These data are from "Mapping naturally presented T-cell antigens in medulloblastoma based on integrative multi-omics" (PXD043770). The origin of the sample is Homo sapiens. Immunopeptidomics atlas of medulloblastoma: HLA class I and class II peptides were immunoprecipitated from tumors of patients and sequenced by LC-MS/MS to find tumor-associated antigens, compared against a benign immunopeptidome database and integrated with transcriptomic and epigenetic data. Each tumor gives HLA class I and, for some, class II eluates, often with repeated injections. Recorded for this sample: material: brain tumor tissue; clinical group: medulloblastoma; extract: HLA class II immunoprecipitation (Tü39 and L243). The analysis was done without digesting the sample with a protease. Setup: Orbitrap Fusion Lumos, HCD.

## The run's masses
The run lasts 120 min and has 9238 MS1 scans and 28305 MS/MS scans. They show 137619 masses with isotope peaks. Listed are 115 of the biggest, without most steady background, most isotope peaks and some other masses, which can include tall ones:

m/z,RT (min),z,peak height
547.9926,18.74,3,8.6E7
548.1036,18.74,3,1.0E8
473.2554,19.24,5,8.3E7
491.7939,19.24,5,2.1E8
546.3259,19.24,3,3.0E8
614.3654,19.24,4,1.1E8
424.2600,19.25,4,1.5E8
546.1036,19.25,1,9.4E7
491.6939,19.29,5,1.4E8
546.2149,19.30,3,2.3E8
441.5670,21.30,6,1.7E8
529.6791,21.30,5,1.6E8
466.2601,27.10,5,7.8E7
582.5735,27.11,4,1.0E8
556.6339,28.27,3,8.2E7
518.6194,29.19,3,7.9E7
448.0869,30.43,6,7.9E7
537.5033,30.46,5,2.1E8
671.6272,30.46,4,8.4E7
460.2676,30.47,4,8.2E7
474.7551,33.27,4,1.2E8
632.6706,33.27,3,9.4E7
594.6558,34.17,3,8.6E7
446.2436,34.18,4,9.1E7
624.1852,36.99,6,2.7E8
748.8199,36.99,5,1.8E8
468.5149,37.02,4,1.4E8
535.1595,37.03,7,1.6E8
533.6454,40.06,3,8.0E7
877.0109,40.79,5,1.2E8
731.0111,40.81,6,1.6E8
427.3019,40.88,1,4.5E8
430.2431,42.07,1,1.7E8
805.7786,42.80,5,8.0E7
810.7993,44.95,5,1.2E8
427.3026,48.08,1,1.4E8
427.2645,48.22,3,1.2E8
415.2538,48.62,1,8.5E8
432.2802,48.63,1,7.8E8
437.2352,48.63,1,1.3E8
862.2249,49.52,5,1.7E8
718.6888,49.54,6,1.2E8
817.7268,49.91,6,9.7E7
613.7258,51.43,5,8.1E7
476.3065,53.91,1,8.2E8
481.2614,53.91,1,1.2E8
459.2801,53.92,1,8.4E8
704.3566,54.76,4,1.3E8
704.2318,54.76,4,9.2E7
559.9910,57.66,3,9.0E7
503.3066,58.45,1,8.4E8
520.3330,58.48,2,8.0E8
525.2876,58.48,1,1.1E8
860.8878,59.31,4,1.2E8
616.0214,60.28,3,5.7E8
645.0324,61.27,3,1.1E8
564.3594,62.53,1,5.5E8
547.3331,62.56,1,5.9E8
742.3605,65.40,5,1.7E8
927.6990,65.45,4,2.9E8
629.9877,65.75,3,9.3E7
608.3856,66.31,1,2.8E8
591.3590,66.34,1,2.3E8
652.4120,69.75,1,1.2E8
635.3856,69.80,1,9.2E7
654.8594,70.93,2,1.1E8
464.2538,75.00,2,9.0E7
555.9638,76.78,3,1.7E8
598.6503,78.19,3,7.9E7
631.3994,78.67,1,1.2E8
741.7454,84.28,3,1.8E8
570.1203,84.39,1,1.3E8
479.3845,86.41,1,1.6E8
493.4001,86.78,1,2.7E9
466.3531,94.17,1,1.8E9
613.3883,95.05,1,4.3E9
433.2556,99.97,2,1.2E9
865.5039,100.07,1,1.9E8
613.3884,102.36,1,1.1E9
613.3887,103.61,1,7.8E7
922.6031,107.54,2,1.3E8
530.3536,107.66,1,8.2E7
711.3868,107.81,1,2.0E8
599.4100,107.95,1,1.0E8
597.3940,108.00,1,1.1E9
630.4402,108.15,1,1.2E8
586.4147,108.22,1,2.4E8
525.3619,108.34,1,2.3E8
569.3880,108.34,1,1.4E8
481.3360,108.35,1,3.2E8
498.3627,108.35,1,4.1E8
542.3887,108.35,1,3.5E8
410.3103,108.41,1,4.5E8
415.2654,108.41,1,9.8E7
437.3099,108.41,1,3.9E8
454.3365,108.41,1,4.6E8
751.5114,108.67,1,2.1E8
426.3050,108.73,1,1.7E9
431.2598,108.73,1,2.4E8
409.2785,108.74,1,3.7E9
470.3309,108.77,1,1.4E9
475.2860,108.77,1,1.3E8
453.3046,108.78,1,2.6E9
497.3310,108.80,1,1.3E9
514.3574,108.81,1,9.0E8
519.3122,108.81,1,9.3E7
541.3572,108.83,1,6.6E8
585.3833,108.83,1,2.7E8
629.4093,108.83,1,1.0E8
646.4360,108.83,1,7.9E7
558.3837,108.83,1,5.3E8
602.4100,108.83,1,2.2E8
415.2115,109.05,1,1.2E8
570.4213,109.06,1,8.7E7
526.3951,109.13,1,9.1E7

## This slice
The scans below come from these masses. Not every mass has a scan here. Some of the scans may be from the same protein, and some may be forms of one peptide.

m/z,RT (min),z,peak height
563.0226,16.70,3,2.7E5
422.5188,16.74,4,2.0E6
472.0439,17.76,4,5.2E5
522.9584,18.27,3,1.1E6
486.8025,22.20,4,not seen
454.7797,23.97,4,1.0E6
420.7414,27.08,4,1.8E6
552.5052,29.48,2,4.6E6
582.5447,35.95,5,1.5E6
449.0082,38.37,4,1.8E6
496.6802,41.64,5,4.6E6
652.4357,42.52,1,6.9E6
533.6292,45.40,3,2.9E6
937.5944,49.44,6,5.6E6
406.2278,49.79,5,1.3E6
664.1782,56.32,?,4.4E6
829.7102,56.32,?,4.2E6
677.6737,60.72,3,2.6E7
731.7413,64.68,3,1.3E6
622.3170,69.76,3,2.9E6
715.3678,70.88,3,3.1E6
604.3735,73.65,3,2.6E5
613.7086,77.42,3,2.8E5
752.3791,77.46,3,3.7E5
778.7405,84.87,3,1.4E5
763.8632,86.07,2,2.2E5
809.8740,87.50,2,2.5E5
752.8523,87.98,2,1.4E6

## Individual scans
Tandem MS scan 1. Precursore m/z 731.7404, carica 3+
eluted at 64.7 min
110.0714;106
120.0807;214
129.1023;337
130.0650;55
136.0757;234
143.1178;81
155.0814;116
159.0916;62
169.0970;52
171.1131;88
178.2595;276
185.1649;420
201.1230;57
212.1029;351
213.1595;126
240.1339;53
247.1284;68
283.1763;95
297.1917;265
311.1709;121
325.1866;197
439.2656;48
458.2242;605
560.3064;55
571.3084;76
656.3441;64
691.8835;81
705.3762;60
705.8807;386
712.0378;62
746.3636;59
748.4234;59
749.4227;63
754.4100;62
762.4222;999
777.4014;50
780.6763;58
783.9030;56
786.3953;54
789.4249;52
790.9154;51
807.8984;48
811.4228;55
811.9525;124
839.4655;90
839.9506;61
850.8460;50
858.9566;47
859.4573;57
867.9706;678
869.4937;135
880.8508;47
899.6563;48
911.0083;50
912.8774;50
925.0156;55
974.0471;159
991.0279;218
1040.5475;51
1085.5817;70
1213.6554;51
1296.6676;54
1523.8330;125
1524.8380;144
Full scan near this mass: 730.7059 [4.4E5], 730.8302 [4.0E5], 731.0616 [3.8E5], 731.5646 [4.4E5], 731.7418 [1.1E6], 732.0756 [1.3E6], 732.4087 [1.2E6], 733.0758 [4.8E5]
Match: IVPGGVKTIEANGRMVIPGGID (0.90)
Source protein: Dihydropyrimidinase-related protein 1 (CRMP1, Q14194)
Ion assignments:
185.1649 a2+
212.1029 int(PGG)
213.1595 b2+
247.1284 y2+
311.1709 int(VPGG)
325.1866 int(IPGG)
439.2656 int(PGGVK)
458.2242 y5+
571.3084 y6+
762.4222 b15++
811.9525 b16++
974.0471 b20++
991.0279 y20++
1523.8330 b15+
1524.8380 b15+ isotope

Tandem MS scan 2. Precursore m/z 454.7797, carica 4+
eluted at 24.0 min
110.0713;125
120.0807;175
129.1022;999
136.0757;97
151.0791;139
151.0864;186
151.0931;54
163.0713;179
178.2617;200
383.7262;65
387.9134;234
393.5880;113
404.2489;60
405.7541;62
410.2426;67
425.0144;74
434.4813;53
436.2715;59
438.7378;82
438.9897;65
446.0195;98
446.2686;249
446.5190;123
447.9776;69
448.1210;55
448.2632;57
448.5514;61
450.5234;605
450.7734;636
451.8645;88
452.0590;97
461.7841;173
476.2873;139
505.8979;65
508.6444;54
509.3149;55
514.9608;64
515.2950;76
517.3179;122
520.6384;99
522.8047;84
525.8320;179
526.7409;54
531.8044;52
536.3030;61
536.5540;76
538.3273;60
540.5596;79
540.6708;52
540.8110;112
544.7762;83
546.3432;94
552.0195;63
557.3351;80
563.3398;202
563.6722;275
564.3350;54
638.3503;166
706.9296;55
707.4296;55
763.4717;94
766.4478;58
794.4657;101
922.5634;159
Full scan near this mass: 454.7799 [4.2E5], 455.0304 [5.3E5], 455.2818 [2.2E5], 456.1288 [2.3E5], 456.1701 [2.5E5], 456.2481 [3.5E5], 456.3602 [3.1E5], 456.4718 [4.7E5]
Match: KKKRFSFKKSFKLSG (0.99)
Source protein: Myristoylated alanine-rich C-kinase substrate (MARCKS, P29966)
Ion assignments:
120.0807 immonium F
129.1022 b2++
163.0713 y2+
383.7262 y7++
393.5880 b9+++
404.2489 y4+
450.5234 precursor-NH3++++
450.7734 precursor-NH3++++ isotope
461.7841 b7++
476.2873 int(SFKL)
517.3179 b8-NH3++
520.6384 y13+++
525.8320 b8++
552.0195 b13+++
563.3398 y14+++
563.6722 y14+++ isotope
638.3503 y6+
706.9296 b11++
707.4296 b11++ isotope
766.4478 y7+
922.5634 b7+

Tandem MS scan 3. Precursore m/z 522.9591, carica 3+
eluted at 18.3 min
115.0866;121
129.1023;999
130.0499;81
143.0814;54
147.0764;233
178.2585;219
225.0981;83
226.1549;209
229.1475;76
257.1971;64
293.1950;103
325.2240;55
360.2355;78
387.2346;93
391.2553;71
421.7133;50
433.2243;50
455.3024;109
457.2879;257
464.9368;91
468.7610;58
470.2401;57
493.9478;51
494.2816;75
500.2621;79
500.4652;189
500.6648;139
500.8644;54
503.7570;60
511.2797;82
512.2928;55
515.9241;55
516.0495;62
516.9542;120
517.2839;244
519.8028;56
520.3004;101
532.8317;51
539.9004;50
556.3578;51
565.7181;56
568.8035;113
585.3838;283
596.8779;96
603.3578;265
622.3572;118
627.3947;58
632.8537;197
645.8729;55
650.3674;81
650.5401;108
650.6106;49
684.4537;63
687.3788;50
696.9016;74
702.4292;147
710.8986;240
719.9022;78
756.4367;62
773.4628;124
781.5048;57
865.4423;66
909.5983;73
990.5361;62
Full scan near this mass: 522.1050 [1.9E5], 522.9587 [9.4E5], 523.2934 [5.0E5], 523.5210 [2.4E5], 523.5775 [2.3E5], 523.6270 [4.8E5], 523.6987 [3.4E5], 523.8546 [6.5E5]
Match: SSKKYAEAVTRAKQ (0.99)
Source protein: Phosphoglycerate kinase 1 (PGK1, P00558)
Ion assignments:
130.0499 y1-NH3+
143.0814 b3-H2O++
147.0764 y1+
387.2346 y7++
433.2243 b8++
457.2879 int(TRAK)
464.9368 y12+++
493.9478 y13+++
494.2816 y13+++ isotope
516.9542 precursor-H2O+++
517.2839 precursor-NH3+++
568.8035 y10++
603.3578 y5+
632.8537 y11++
696.9016 y12++
702.4292 y6+
710.8986 b13++
756.4367 y7-NH3+
773.4628 y7+
865.4423 b8+

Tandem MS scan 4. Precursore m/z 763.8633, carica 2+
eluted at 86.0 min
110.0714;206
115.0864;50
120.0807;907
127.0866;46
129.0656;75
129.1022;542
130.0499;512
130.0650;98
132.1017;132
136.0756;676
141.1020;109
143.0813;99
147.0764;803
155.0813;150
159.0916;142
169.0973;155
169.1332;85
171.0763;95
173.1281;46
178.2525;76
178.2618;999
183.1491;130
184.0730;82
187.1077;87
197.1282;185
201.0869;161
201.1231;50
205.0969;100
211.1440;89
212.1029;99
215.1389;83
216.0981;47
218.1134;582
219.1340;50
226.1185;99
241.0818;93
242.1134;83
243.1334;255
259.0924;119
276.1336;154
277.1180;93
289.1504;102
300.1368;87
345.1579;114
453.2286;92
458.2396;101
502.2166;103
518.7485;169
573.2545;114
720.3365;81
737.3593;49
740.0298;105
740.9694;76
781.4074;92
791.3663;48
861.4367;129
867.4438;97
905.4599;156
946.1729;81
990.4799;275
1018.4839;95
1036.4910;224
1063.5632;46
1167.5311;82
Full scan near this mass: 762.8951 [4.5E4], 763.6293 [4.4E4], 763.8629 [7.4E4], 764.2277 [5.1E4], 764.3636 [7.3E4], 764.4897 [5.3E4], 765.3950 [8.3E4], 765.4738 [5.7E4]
Match: FGAFSINPAMMAAAQ (0.99)
Source protein: TAR DNA-binding protein 43 (TARDBP, Q13148)
Ion assignments:
120.0807 immonium F
129.0656 y1-H2O+
130.0499 y1-NH3+
147.0764 y1+
201.0869 y2-NH3+
205.0969 b2+
218.1134 y2+
276.1336 b3+
289.1504 y3+
300.1368 int(PAM)
345.1579 int(MAAA)
502.2166 int(PAMMA)
573.2545 int(PAMMAA)
720.3365 b7-NH3+
737.3593 b7+
1018.4839 b10-H2O+
1036.4910 b10+
1167.5311 b11+

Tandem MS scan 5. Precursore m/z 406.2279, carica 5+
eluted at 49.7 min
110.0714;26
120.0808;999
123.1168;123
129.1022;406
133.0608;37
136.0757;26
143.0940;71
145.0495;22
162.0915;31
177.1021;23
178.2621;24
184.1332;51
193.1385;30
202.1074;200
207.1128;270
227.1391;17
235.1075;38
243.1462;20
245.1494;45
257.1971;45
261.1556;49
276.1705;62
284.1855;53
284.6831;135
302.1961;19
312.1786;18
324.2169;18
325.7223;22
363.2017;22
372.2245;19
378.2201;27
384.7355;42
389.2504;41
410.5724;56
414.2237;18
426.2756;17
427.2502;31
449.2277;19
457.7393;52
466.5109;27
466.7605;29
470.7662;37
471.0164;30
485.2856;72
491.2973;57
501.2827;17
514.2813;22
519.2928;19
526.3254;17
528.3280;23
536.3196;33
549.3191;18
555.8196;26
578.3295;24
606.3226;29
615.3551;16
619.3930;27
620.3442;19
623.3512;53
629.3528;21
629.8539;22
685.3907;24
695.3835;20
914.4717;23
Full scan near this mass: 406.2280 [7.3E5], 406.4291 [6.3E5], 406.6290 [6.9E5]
Match: FSFKKSFKLSGFSFKKN (0.99)
Source protein: Myristoylated alanine-rich C-kinase substrate (MARCKS, P29966)
Ion assignments:
120.0808 immonium F
133.0608 y1+
207.1128 a2+
235.1075 b2+
243.1462 y2-H2O+
257.1971 int(KK)
261.1556 y2+
276.1705 int(FK)
312.1786 y5++
363.2017 b6++
372.2245 y3-NH3+
389.2504 y3+
414.2237 y7++
449.2277 y8-NH3++
457.7393 y8++
491.2973 int(SFKK)
514.2813 y9++
519.2928 y4-NH3+
536.3196 y4+
549.3191 y14+++
578.3295 y10++
606.3226 y5-NH3+
623.3512 y5+
629.3528 b11++
629.8539 b11++ isotope
695.3835 y12++
914.4717 y8+

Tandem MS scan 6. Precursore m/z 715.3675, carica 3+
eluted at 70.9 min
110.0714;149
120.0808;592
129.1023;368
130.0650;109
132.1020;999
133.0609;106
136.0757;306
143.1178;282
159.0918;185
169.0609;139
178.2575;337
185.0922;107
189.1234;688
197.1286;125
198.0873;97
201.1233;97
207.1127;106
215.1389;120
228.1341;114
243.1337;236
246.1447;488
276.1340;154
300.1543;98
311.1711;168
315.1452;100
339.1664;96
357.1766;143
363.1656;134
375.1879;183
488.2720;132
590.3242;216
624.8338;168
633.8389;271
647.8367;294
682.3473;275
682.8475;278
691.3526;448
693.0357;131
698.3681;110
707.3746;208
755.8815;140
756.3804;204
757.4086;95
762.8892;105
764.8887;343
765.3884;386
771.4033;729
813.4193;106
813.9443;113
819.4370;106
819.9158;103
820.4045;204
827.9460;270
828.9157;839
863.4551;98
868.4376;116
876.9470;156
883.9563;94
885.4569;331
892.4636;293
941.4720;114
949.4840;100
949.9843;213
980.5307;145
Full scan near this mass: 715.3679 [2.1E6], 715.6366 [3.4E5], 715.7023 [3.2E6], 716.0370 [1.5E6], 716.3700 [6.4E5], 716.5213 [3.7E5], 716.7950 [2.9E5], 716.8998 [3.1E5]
Match: DPKGNRIAQWQSFQLEGGL (0.99)
Source protein: Alpha-2-macroglobulin (A2M, P01023)
Ion assignments:
120.0808 immonium F
132.1020 y1+
159.0918 immonium W
185.0922 a2+
189.1234 y2+
215.1389 int(LE-CO)
228.1341 y3-H2O+
243.1337 int(LE)
246.1447 y3+
276.1340 int(FQ)
300.1543 int(LEG)
315.1452 int(QW)
357.1766 y4-H2O+
363.1656 int(QSF)
375.1879 y4+
488.2720 y5+
647.8367 b11++
682.3473 b12-H2O++
682.8475 b12-H2O++ isotope
691.3526 b12++
755.8815 b13-H2O++
756.3804 b13-NH3++
764.8887 b13++
765.3884 b13++ isotope
819.9158 b14-H2O++
820.4045 b14-NH3++
828.9157 b14++
876.9470 b15-NH3++
885.4569 b15++
941.4720 b16-NH3++
949.9843 b16++
980.5307 b9+

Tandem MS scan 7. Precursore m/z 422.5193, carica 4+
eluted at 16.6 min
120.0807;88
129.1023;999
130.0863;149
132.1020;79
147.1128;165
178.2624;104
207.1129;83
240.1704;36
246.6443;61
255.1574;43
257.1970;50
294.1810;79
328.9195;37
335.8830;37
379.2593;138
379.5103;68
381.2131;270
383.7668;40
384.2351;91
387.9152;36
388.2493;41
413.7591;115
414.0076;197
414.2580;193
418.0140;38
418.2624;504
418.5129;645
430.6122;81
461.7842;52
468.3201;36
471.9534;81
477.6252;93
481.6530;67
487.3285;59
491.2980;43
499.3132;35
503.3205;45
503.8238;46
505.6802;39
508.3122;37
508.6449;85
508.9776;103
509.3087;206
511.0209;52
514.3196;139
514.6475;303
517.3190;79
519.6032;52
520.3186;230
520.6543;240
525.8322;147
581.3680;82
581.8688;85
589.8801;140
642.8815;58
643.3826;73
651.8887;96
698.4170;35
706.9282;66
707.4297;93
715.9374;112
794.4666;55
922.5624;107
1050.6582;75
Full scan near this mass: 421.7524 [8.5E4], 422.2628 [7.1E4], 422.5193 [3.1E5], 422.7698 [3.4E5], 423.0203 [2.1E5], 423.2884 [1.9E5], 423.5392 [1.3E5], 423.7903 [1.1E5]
Match: KKKKRFSFKKSFK (0.99)
Source protein: Myristoylated alanine-rich C-kinase substrate (MARCKS, P29966)
Ion assignments:
120.0807 immonium F
129.1023 b2++
130.0863 y1-NH3+
147.1128 y1+
240.1704 b2-NH3+
246.6443 y4-NH3++
255.1574 y4++
257.1970 b2+
294.1810 y2+
381.2131 y3+
418.0140 precursor-H2O++++
418.2624 precursor-NH3++++
418.5129 precursor-NH3++++ isotope
477.6252 y11+++
491.2980 y4-H2O+
509.3087 y4+
514.3196 b12+++
517.3190 b8-NH3++
520.3186 y12+++
520.6543 y12+++ isotope
525.8322 b8++
581.3680 b9-NH3++
581.8688 b9-NH3++ isotope
589.8801 b9++
642.8815 y10-H2O++
643.3826 y10-H2O++ isotope
651.8887 y10++
706.9282 y11-H2O++
707.4297 y11-H2O++ isotope
715.9374 y11++
1050.6582 b8+

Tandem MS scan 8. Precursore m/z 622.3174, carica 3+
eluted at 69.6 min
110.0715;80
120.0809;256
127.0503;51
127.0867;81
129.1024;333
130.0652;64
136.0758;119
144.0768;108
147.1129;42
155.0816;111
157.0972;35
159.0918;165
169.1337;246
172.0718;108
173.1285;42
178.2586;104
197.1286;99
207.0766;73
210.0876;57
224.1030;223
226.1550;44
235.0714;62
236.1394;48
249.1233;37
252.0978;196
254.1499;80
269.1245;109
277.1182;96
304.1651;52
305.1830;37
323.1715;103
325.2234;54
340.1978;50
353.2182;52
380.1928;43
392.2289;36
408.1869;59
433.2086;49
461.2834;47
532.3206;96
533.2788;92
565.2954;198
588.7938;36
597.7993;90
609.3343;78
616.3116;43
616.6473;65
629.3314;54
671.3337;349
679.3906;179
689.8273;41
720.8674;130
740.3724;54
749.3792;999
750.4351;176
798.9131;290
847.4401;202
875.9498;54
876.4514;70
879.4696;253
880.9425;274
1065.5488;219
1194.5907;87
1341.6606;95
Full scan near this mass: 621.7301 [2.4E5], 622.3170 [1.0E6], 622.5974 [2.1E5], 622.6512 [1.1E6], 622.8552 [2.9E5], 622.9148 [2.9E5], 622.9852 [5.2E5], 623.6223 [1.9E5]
Match: NGPVGVFEWEAFARGTK (0.99)
Source protein: Phosphoglycerate kinase 1 (PGK1, P00558)
Ion assignments:
120.0809 immonium F
127.0867 int(GP-CO)
129.1024 y1-H2O+
144.0768 a2+
147.1129 y1+
155.0816 int(GP)
157.0972 int(VG)
159.0918 immonium W
169.1337 int(PV-CO)
172.0718 b2+
197.1286 int(PV)
249.1233 int(FE-CO)
252.0978 b3-NH3+
254.1499 int(GPV)
269.1245 b3+
277.1182 int(FE)
304.1651 int(GVF)
305.1830 y3+
340.1978 y6++
353.2182 int(PVGV)
408.1869 b5-NH3+
433.2086 int(GVFE)
461.2834 y4+
532.3206 y5+
533.2788 y9++
565.2954 y15+++
588.7938 y10-H2O++
597.7993 y10++
616.3116 precursor-H2O+++
616.6473 precursor-NH3+++
629.3314 int(PVGVFE)
671.3337 y11++
679.3906 y6+
720.8674 y12++
740.3724 y13-H2O++
749.3792 y13++
798.9131 y14++
847.4401 y15++
875.9498 y16++
876.4514 y16++ isotope
879.4696 y8+
1065.5488 y9+
1194.5907 y10+
1341.6606 y11+

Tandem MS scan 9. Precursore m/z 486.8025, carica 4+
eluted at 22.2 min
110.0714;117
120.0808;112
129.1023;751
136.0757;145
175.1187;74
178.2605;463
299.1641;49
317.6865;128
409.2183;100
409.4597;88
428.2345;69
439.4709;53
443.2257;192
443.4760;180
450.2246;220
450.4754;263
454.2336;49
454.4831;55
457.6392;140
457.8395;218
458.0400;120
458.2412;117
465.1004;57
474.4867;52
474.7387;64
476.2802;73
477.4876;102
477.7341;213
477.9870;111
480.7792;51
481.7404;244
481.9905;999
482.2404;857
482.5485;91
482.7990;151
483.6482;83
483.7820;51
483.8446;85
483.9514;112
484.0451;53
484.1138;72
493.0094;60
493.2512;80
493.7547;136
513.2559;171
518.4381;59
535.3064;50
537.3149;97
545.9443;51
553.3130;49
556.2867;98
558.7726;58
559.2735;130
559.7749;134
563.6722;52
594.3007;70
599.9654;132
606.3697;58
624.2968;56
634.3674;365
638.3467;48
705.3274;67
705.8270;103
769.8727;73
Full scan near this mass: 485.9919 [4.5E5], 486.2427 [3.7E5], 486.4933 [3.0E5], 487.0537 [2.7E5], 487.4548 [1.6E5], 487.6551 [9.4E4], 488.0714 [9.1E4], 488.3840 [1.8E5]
Match: KKKKRFSFKKSFKLSG (0.60) / none of these (0.40)
Source protein: Myristoylated alanine-rich C-kinase substrate (MARCKS, P29966), if the peptide is right
Ion assignments:
120.0808 immonium F
129.1023 b2++
482.5485 precursor-NH3++++
482.7990 precursor-NH3++++ isotope
638.3467 y6+

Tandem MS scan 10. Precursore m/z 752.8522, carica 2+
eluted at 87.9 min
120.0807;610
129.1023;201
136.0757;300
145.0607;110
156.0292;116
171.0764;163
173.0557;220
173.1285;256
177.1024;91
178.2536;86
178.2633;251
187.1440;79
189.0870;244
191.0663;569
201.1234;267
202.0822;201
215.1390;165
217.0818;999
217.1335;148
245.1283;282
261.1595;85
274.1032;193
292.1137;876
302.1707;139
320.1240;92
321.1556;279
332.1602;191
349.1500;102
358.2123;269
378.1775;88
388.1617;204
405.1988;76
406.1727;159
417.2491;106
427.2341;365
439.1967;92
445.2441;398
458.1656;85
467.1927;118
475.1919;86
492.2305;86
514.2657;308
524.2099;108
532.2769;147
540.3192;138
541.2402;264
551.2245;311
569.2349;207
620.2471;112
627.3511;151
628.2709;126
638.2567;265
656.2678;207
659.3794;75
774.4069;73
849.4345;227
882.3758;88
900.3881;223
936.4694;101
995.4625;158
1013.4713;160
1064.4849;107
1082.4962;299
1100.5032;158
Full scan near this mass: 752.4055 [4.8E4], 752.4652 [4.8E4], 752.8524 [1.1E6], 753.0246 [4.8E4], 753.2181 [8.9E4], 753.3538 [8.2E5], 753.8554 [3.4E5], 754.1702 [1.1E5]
Match: SGGFGYSPFLSITDG (0.99)
Source protein: Myeloid leukemia factor 2 (MLF2, Q15773)
Ion assignments:
120.0807 immonium F
136.0757 immonium Y
145.0607 b2+
173.0557 y2-H2O+
173.1285 int(LS-CO)
187.1440 int(IT-CO)
189.0870 int(TD-CO)
191.0663 y2+
201.1234 int(LS)
202.0822 b3+
215.1390 int(IT)
217.0818 int(TD)
217.1335 int(PF-CO)
245.1283 int(PF)
261.1595 int(FL)
274.1032 y3-H2O+
292.1137 y3+
302.1707 int(SIT)
321.1556 a4+
332.1602 int(SPF)
349.1500 b4+
358.2123 int(PFL)
378.1775 a5+
388.1617 b5-H2O+
405.1988 y4+
406.1727 b5+
445.2441 int(SPFL)
492.2305 y5+
541.2402 a6+
551.2245 b6-H2O+
569.2349 b6+
628.2709 a7+
638.2567 b7-H2O+
656.2678 b7+
659.3794 int(PFLSIT)
849.4345 y8+
882.3758 b9-H2O+
900.3881 b9+
936.4694 y9+
995.4625 b10-H2O+
1013.4713 b10+
1082.4962 b11-H2O+
1100.5032 b11+

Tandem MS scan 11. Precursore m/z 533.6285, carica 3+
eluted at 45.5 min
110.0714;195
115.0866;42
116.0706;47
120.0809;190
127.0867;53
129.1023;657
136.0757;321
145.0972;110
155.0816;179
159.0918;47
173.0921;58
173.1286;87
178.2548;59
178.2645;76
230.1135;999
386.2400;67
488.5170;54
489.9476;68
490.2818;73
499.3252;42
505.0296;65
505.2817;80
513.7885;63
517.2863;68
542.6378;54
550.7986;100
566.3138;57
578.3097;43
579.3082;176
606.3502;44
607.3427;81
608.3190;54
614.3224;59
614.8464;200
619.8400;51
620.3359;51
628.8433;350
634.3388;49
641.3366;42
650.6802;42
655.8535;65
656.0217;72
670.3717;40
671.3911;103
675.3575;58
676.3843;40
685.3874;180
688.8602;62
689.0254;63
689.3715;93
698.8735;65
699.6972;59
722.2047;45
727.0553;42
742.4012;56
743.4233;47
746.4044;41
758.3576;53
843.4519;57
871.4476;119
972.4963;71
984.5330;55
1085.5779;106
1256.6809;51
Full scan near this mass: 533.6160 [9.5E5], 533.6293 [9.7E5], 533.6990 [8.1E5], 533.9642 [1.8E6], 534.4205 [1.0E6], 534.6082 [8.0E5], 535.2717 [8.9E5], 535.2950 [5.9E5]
Match: GVKTIEANGRMVIPGG (0.90)
Source protein: Dihydropyrimidinase-related protein 1 (CRMP1, Q14194)
Ion assignments:
127.0867 int(PG-CO)
129.1023 a2+
155.0816 int(PG)
230.1135 y3+
386.2400 b4+
499.3252 b5+
513.7885 b10++
579.3082 b11++
619.8400 b12-H2O++
620.3359 b12-NH3++
628.8433 b12++
676.3843 b13-H2O++
685.3874 b13++
1256.6809 b12+

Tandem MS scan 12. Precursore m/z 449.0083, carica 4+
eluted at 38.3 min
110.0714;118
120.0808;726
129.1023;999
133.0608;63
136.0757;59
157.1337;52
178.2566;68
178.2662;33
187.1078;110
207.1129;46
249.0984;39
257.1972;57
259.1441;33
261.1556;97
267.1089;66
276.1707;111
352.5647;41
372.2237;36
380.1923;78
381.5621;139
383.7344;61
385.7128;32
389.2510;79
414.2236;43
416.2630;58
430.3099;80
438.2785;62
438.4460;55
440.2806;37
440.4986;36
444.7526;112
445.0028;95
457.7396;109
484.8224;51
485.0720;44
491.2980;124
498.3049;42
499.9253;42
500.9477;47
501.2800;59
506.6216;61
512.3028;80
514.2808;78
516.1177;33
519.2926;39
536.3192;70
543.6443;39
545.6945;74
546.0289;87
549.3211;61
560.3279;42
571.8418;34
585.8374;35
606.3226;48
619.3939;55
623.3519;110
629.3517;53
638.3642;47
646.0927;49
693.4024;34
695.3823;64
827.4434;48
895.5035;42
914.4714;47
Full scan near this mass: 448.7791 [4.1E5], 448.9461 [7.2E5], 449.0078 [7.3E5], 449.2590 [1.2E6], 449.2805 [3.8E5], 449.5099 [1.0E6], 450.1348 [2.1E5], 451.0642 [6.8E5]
Relative to scan 5, this peptide measures about 234.10 Da lighter. Recurring here: that scan's y4+, y5+, y7++, y8+, y8++, y9++, y12++ and y14+++. Moved by the same mass, divided by the ion's charge: scan 5's b11++ to 512.3028 (b9++ here).
Match: FKKSFKLSGFSFKKN (0.99)
Source protein: Myristoylated alanine-rich C-kinase substrate (MARCKS, P29966)
Ion assignments:
120.0808 immonium F
133.0608 y1+
257.1972 int(KK)
259.1441 b2-NH3+
261.1556 y2+
276.1707 b2+
372.2237 y3-NH3+
383.7344 b6++
385.7128 y6++
389.2510 y3+
414.2236 y7++
440.2806 b7++
444.7526 precursor-NH3++++
445.0028 precursor-NH3++++ isotope
457.7396 y8++
491.2980 b4+
506.6216 y13+++
512.3028 b9++
514.2808 y9++
519.2926 y4-NH3+
536.3192 y4+
549.3211 y14+++
585.8374 b10++
606.3226 y5-NH3+
623.3519 y5+
629.3517 b11++
638.3642 b5+
695.3823 y12++
827.4434 y7+
914.4714 y8+

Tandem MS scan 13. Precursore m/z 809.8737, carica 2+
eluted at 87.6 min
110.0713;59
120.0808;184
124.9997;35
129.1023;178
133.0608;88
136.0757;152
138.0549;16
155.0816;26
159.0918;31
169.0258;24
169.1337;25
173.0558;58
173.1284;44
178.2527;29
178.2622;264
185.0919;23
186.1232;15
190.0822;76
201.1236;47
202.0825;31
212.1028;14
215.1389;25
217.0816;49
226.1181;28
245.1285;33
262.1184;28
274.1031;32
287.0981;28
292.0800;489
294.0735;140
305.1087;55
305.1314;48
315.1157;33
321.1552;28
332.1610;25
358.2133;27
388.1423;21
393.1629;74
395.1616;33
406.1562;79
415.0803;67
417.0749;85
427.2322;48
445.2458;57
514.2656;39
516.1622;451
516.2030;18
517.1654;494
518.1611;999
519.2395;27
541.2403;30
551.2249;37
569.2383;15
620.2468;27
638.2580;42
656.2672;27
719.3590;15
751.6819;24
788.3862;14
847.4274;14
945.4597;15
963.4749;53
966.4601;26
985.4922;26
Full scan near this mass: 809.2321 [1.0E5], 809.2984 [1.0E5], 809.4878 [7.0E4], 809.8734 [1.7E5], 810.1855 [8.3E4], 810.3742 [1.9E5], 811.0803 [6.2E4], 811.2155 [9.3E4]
Relative to scan 10, the neutral mass is about 114.04 Da heavier. The peaks in common include that scan's b3+, b6+ and b7+. Shifted by that mass: scan 10's y2+ to 305.1087 (y3+ here), y3+ to 406.1562 (y4+ here), y4+ to 519.2395 (y5+ here), y8+ to 963.4749 (y9+ here).
Match: SGGFGYSPFLSITDGN (0.99)
Source protein: Myeloid leukemia factor 2 (MLF2, Q15773)
Ion assignments:
120.0808 immonium F
133.0608 y1+
136.0757 immonium Y
173.0558 y2-NH3+
190.0822 y2+
202.0825 b3+
287.0981 y3-H2O+
305.1087 y3+
388.1423 y4-H2O+
406.1562 y4+
519.2395 y5+
541.2403 a6+
551.2249 b6-H2O+
569.2383 b6+
638.2580 b7-H2O+
656.2672 b7+
719.3590 y7+
945.4597 y9-H2O+
963.4749 y9+

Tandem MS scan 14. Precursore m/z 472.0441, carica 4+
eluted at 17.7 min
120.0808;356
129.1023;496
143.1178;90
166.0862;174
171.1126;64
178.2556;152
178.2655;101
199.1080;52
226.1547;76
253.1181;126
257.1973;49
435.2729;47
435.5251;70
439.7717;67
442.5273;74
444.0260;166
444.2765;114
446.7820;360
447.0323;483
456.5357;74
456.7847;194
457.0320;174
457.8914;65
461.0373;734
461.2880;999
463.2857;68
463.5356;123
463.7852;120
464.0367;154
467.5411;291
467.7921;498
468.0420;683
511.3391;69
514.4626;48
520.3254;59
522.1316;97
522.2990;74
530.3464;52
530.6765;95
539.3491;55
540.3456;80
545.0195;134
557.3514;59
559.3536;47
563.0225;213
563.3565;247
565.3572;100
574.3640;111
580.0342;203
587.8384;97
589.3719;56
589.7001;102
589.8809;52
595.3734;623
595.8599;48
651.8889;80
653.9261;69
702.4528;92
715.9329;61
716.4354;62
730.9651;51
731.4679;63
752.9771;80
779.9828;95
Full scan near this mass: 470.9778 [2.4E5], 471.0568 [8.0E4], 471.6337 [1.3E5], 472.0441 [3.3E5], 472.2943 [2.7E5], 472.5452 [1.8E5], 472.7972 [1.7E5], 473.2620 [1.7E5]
Match: TPKKKKKRFSFKKSF (0.99)
Source protein: Myristoylated alanine-rich C-kinase substrate (MARCKS, P29966)
Ion assignments:
120.0808 immonium F
166.0862 y1+
171.1126 a2+
199.1080 b2+
253.1181 y2+
446.7820 y14++++
447.0323 y14++++ isotope
467.5411 precursor-H2O++++
467.7921 precursor-NH3++++
468.0420 precursor-NH3++++ isotope
520.3254 y12+++
545.0195 b13+++
563.0225 y13+++
563.3565 y13+++ isotope
587.8384 y9++
595.3734 y14+++
651.8889 y10++
715.9329 y11++
716.4354 y11++ isotope
752.9771 b12++
779.9828 y12++

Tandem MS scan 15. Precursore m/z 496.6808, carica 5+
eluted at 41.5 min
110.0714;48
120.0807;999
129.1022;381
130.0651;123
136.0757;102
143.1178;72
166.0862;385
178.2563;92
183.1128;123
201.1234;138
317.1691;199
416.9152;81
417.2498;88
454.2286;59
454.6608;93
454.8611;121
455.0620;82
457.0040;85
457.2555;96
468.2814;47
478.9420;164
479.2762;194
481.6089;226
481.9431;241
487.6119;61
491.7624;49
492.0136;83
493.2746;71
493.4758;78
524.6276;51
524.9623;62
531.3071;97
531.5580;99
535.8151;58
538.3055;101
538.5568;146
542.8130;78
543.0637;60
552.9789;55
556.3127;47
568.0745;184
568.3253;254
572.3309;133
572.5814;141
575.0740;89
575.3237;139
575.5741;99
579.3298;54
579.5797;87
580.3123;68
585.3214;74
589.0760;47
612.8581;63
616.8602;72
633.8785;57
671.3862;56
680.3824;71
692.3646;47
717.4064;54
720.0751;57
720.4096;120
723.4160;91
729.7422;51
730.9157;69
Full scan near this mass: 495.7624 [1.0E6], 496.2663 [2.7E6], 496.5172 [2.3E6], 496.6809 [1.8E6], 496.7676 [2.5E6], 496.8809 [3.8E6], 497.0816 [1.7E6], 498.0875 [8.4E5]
Match: KAVKGKYKFLQKYYHRGAFF (0.60) / none of these (0.40)
Source protein: Microfibrillar-associated protein 1 (MFAP1, P55081), if the peptide is right
Ion assignments:
110.0714 immonium H
120.0807 immonium F
136.0757 immonium Y
166.0862 y1+
183.1128 b2-NH3+
493.2746 precursor-NH3^5
493.4758 precursor-NH3^5 isotope
680.3824 b16+++

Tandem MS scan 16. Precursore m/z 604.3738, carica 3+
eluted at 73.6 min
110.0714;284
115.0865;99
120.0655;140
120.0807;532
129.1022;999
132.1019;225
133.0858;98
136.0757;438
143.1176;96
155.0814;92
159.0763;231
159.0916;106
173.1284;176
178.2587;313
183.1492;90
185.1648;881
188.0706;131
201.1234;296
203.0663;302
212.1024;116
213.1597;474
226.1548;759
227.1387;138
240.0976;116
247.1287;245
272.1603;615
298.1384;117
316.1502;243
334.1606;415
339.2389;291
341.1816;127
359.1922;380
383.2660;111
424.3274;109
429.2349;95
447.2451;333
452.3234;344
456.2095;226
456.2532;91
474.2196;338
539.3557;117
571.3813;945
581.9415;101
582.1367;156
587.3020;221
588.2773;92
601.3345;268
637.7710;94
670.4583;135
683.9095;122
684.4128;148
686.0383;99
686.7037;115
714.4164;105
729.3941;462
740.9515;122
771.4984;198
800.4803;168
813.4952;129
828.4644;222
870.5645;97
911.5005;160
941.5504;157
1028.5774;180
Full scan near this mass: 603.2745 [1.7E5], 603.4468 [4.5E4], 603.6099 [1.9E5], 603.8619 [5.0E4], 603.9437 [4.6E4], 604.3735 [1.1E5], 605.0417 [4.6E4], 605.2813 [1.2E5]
Match: VLPKFEVQVTVPKIIT (0.99)
Source protein: Alpha-2-macroglobulin (A2M, P01023)
Ion assignments:
120.0655 y1+
120.0807 immonium F
185.1648 a2+
213.1597 b2+
339.2389 int(LPK)
452.3234 int(PKII)
571.3813 y5+
601.3345 int(PKFEV)
714.4164 b6+
729.3941 int(PKFEVQ)
771.4984 y7+
813.4952 b7+
870.5645 y8+
941.5504 b8+

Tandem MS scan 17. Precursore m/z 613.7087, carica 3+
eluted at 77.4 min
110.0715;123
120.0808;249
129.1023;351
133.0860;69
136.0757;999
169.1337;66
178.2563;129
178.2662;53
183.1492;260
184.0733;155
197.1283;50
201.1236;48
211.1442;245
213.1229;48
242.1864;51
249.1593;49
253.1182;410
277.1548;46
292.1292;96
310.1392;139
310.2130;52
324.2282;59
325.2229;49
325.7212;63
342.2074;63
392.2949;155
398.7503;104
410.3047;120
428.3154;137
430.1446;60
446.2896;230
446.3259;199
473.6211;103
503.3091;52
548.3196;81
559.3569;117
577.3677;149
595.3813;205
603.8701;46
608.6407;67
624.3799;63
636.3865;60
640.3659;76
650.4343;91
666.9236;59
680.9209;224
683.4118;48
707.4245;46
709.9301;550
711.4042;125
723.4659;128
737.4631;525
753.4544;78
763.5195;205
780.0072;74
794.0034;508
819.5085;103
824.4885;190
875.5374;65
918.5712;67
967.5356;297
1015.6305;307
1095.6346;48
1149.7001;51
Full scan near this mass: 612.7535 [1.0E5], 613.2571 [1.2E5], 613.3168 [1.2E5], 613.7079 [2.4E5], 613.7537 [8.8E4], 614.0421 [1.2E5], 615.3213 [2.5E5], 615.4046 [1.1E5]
Match: IPVKSDIAPVARLLIYA (0.99)
Source protein: Alpha-2-macroglobulin (A2M, P01023)
Ion assignments:
136.0757 immonium Y
169.1337 int(PV-CO)
183.1492 a2+
197.1283 int(PV)
211.1442 b2+
249.1593 int(IY-CO)
253.1182 y2+
277.1548 int(IY)
310.2130 b3+
325.2229 int(PVK)
624.3799 b12++
640.3659 b6+
650.4343 int(PVARLL)
680.9209 b13++
737.4631 b14++
753.4544 b7+
794.0034 b15++
819.5085 y7+
824.4885 b8+
875.5374 b16++
918.5712 y8+
1015.6305 y9+

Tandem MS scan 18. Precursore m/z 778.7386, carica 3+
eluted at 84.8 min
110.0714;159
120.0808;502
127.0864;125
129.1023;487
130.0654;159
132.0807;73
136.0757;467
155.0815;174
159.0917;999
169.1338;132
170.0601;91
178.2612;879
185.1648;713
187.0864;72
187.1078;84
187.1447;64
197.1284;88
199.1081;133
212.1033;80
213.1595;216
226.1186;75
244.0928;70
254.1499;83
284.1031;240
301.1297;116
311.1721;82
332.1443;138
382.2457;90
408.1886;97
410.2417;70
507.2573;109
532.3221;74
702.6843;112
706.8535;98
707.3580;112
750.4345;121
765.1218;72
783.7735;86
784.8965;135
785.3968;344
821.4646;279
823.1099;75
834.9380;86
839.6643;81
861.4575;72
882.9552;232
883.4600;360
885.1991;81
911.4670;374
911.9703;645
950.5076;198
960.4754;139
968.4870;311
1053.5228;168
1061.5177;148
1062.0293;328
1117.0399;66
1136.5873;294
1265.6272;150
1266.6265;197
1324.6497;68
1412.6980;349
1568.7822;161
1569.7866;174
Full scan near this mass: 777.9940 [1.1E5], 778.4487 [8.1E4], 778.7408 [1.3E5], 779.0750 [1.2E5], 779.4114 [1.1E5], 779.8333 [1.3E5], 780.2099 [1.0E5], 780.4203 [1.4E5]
Match: IVWNGPVGVFEWEAFARGTKA (0.99)
Source protein: Phosphoglycerate kinase 1 (PGK1, P00558)
Ion assignments:
120.0808 immonium F
127.0864 int(GP-CO)
155.0815 int(GP)
159.0917 immonium W
169.1338 int(PV-CO)
185.1648 a2+
197.1284 int(PV)
213.1595 b2+
254.1499 int(GPV)
301.1297 int(WN)
311.1721 int(GPVG)
532.3221 y5+
706.8535 y12++
707.3580 y12++ isotope
750.4345 y7+
784.8965 y14++
821.4646 y8+
882.9552 y16++
883.4600 y16++ isotope
911.4670 y17++
911.9703 y17++ isotope
950.5076 y9+
968.4870 y18++
1061.5177 y19++
1136.5873 y10+
1265.6272 y11+
1266.6265 y11+ isotope
1412.6980 y12+
1568.7822 y14+
1569.7866 y14+ isotope

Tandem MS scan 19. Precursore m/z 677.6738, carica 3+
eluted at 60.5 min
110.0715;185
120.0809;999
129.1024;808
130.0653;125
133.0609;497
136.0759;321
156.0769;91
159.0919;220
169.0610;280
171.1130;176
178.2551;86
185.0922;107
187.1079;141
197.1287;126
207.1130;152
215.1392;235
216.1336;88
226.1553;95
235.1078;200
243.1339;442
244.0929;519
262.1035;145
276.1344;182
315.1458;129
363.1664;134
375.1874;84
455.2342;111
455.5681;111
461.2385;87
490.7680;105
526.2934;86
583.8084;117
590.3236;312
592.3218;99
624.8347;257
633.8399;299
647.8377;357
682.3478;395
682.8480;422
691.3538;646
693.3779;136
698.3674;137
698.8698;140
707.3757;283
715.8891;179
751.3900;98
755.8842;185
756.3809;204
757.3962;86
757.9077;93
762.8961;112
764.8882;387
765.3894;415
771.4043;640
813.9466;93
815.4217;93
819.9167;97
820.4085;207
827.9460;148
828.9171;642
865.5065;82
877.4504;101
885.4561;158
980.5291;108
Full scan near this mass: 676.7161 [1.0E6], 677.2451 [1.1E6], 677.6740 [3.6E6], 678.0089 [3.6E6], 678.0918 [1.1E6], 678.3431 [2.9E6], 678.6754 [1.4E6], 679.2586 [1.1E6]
Compared with scan 6, the neutral mass is about 113.08 Da lighter. Shared peaks include scan 6's b9+, b11++, b12++, b13++, b14++ and b15++. Shifted by that mass: that scan's y3+ to 133.0609 (y2+ here), y4+ to 262.1035 (y3+ here), y5+ to 375.1874 (y4+ here).
Match: DPKGNRIAQWQSFQLEGG (0.90)
Source protein: Alpha-2-macroglobulin (A2M, P01023)
Ion assignments:
120.0809 immonium F
133.0609 y2+
159.0919 immonium W
185.0922 a2+
207.1130 int(SF-CO)
215.1392 int(LE-CO)
226.1553 int(PK)
235.1078 int(SF)
243.1339 int(LE)
244.0929 y3-H2O+
262.1035 y3+
276.1344 int(FQ)
315.1458 int(QW)
363.1664 int(QSF)
375.1874 y4+
490.7680 b9++
583.8084 b10++
647.8377 b11++
682.3478 b12-H2O++
682.8480 b12-H2O++ isotope
691.3538 b12++
755.8842 b13-H2O++
756.3809 b13-NH3++
764.8882 b13++
765.3894 b13++ isotope
819.9167 b14-H2O++
820.4085 b14-NH3++
828.9171 b14++
885.4561 b15++
980.5291 b9+

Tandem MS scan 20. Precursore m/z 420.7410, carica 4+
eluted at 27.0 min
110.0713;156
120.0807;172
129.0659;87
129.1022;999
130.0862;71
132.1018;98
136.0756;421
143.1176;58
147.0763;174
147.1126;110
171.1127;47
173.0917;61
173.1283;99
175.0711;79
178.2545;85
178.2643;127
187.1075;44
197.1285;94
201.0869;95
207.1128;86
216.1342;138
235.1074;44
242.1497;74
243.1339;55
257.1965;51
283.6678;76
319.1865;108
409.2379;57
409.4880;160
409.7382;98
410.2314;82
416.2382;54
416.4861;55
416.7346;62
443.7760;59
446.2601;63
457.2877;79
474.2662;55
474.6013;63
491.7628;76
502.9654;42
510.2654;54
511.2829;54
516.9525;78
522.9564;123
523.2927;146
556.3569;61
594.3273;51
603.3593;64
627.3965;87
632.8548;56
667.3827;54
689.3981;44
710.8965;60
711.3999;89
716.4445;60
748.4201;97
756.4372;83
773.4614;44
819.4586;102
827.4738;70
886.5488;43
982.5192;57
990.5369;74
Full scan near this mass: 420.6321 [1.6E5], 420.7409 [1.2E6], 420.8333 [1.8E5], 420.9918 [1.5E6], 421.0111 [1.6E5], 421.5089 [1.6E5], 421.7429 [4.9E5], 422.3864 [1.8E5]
Against scan 3, the neutral mass is about 113.08 Da heavier. Shared peaks include that scan's b13++. Moved by the same mass, divided by the ion's charge: scan 3's y5+ to 716.4445 (y6+ here), y7+ to 886.5488 (y8+ here), y7++ to 443.7760 (y8++ here), y11++ to 689.3981 (y12++ here).
Match: SSKKYAEAVTRAKQI (0.99)
Source protein: Phosphoglycerate kinase 1 (PGK1, P00558)
Ion assignments:
132.1018 y1+
136.0756 immonium Y
147.0763 a2+
175.0711 b2+
216.1342 b4++
242.1497 y2-H2O+
243.1339 y2-NH3+
416.2382 precursor-H2O++++
416.4861 precursor-NH3++++
416.7346 precursor-NH3++++ isotope
443.7760 y8++
457.2877 int(TRAK)
474.2662 b13+++
474.6013 b13+++ isotope
516.9525 b14+++
594.3273 b5+
689.3981 y12++
710.8965 b13++
711.3999 b13++ isotope
716.4445 y6+
886.5488 y8+
Probably co-isolated: LKSKMIYASSKDAIK [z=4] - y1+ 147.1126, y4+ 446.2601, y7+ 748.4201, y8+ 819.4586, y9+ 982.5192

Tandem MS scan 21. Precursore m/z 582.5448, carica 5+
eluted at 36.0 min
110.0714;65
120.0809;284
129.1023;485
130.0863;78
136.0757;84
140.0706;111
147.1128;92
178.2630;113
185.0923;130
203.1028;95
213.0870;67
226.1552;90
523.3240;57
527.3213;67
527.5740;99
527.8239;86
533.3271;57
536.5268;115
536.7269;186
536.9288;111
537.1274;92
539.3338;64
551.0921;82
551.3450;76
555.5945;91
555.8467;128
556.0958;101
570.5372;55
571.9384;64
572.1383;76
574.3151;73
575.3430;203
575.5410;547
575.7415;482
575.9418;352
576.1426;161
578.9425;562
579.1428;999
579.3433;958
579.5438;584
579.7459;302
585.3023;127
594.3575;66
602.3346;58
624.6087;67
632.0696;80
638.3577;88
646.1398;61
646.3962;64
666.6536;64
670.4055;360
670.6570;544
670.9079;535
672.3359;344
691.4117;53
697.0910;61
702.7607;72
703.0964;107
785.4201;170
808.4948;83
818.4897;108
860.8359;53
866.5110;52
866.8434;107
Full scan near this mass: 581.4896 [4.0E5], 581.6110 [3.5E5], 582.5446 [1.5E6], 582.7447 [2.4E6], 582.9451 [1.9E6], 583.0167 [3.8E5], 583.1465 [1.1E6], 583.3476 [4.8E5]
Match: ETPKKKKKRFSFKKSFKLSGFSFK (0.90)
Source protein: Myristoylated alanine-rich C-kinase substrate (MARCKS, P29966)
Ion assignments:
120.0809 immonium F
129.1023 y1-H2O+
130.0863 y1-NH3+
147.1128 y1+
203.1028 a2+
213.0870 b2-H2O+
536.5268 y22^5
536.7269 y22^5 isotope
536.9288 y22^5 2nd isotope
537.1274 y22^5 3rd isotope
574.3151 y10++
578.9425 precursor-H2O^5
579.1428 precursor-NH3^5
579.3433 precursor-NH3^5 isotope
579.5438 precursor-NH3^5 2nd isotope
579.7459 precursor-NH3^5 3rd isotope
585.3023 y5+
638.3577 y11++
670.9079 b11-H2O++
672.3359 y6+
785.4201 y7+
808.4948 b13-H2O++
818.4897 y20+++

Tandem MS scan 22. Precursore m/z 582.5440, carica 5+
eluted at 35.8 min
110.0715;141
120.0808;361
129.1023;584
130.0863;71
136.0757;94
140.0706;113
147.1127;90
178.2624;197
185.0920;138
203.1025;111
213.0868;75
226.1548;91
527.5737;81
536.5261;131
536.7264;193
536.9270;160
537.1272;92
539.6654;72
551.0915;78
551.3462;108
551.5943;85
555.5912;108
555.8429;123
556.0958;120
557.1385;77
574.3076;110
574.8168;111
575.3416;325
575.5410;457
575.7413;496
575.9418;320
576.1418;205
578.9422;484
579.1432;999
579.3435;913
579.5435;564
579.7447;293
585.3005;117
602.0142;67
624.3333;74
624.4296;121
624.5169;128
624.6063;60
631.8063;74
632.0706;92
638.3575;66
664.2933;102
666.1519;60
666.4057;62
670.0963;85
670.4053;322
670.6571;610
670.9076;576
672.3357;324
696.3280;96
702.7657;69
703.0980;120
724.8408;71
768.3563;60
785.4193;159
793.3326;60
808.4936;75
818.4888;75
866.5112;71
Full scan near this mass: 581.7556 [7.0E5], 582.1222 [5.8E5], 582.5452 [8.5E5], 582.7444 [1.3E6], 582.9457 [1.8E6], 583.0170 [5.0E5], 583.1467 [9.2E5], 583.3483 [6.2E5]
Same precursor as scan 21 and at about the same time. Recurring here: scan 21's y1+, y5+, y6+, y7+, y10++, y11++, y20+++ and y22^5.
Match: ETPKKKKKRFSFKKSFKLSGFSFK (0.90)
Source protein: Myristoylated alanine-rich C-kinase substrate (MARCKS, P29966)
Ion assignments:
120.0808 immonium F
129.1023 y1-H2O+
130.0863 y1-NH3+
147.1127 y1+
203.1025 a2+
213.0868 b2-H2O+
536.5261 y22^5
536.7264 y22^5 isotope
536.9270 y22^5 2nd isotope
537.1272 y22^5 3rd isotope
574.3076 y10++
578.9422 precursor-H2O^5
579.1432 precursor-NH3^5
579.3435 precursor-NH3^5 isotope
579.5435 precursor-NH3^5 2nd isotope
579.7447 precursor-NH3^5 3rd isotope
585.3005 y5+
638.3575 y11++
670.9076 b11-H2O++
672.3357 y6+
785.4193 y7+
808.4936 b13-H2O++
818.4888 y20+++

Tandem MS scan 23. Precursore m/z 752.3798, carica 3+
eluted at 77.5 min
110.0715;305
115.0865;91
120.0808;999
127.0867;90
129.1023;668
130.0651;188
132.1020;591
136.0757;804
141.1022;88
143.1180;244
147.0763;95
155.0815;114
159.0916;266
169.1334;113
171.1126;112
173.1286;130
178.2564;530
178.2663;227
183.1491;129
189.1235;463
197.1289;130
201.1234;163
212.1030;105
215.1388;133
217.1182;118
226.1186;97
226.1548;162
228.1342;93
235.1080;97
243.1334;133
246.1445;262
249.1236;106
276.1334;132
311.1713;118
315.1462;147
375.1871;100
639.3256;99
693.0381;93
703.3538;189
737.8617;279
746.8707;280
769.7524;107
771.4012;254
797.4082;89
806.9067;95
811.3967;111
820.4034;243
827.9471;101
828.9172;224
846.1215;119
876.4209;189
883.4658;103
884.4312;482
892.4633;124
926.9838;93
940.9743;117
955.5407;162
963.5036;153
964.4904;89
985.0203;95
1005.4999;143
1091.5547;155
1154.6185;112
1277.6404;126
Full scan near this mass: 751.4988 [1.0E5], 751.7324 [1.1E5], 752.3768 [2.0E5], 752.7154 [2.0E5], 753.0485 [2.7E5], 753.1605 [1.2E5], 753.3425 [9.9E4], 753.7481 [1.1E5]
Relative to scan 6, this peptide measures about 111.04 Da heavier. The peaks in common include scan 6's y1+, y2+, y3+ and y4+. Moved by the same mass, divided by the ion's charge: scan 6's b9+ to 1091.5547 (b10+ here), b11++ to 703.3538 (b12++ here), b12++ to 746.8707 (b13++ here), b13++ to 820.4034 (b14++ here), b14++ to 884.4312 (b15++ here).
Match: [-17.0265]-QDPKGNRIAQWQSFQLEGGL (0.99)
Source protein: Alpha-2-macroglobulin (A2M, P01023)
Ion assignments:
120.0808 immonium F
132.1020 y1+
159.0916 immonium W
171.1126 y2-H2O+
189.1235 y2+
215.1388 int(LE-CO)
226.1548 int(PK)
228.1342 y3-H2O+
235.1080 int(SF)
243.1334 int(LE)
246.1445 y3+
276.1334 int(FQ)
315.1462 int(QW)
375.1871 y4+
639.3256 b11++
703.3538 b12++
737.8617 b13-H2O++
746.8707 b13++
811.3967 b14-H2O++
820.4034 b14++
884.4312 b15++
892.4633 b8+
940.9743 b16++
963.5036 b9+
1005.4999 b17++
1091.5547 b10+
1277.6404 b11+

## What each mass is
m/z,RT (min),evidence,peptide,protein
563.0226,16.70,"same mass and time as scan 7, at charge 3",KKKKRFSFKKSFK,MARCKS
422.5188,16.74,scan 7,KKKKRFSFKKSFK,MARCKS
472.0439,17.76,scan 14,TPKKKKKRFSFKKSF,MARCKS
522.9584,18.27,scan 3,SSKKYAEAVTRAKQ,PGK1
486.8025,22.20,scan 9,KKKKRFSFKKSFKLSG (uncertain),"MARCKS, if the peptide is right"
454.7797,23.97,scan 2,KKKRFSFKKSFKLSG,MARCKS
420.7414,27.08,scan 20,SSKKYAEAVTRAKQI,PGK1
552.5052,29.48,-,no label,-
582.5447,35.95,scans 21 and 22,ETPKKKKKRFSFKKSFKLSGFSFK,MARCKS
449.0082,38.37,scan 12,FKKSFKLSGFSFKKN,MARCKS
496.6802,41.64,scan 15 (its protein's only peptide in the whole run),KAVKGKYKFLQKYYHRGAFF (uncertain),"MFAP1, if the peptide is right (rests on one peptide)"
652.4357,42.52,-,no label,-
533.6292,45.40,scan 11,GVKTIEANGRMVIPGG,CRMP1
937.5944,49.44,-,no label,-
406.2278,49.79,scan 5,FSFKKSFKLSGFSFKKN,MARCKS
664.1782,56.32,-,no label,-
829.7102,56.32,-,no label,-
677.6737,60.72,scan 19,DPKGNRIAQWQSFQLEGG,A2M
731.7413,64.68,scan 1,IVPGGVKTIEANGRMVIPGGID,CRMP1
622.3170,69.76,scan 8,NGPVGVFEWEAFARGTK,PGK1
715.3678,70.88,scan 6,DPKGNRIAQWQSFQLEGGL,A2M
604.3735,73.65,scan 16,VLPKFEVQVTVPKIIT,A2M
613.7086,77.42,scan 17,IPVKSDIAPVARLLIYA,A2M
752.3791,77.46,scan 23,[-17.0265]-QDPKGNRIAQWQSFQLEGGL,A2M
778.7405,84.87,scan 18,IVWNGPVGVFEWEAFARGTKA,PGK1
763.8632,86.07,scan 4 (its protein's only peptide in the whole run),FGAFSINPAMMAAAQ,TARDBP (rests on one peptide)
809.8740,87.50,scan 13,SGGFGYSPFLSITDGN,MLF2
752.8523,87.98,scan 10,SGGFGYSPFLSITDG,MLF2

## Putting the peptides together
- Scans 1 and 11: 2 peptides of Dihydropyrimidinase-related protein 1 (CRMP1, Q14194). These scans cover residues 50-71 of its 572 residues.
- Scans 2, 5, 7, 12, 14, 21 and 22: 6 peptides of Myristoylated alanine-rich C-kinase substrate (MARCKS, P29966). These scans cover residues 149-174 of its 332 residues. Scan 9 may belong here too.
- Scans 3, 8, 18 and 20: 4 peptides of Phosphoglycerate kinase 1 (PGK1, P00558). These scans cover residues 320-354 of its 417 residues.
- Scans 6, 16, 17, 19 and 23: 5 peptides of Alpha-2-macroglobulin (A2M, P01023). These scans cover residues 168-187, 225-240 and 528-544 of its 1474 residues.
- Scans 10 and 13: 2 peptides of Myeloid leukemia factor 2 (MLF2, Q15773). These scans cover residues 32-47 of its 248 residues.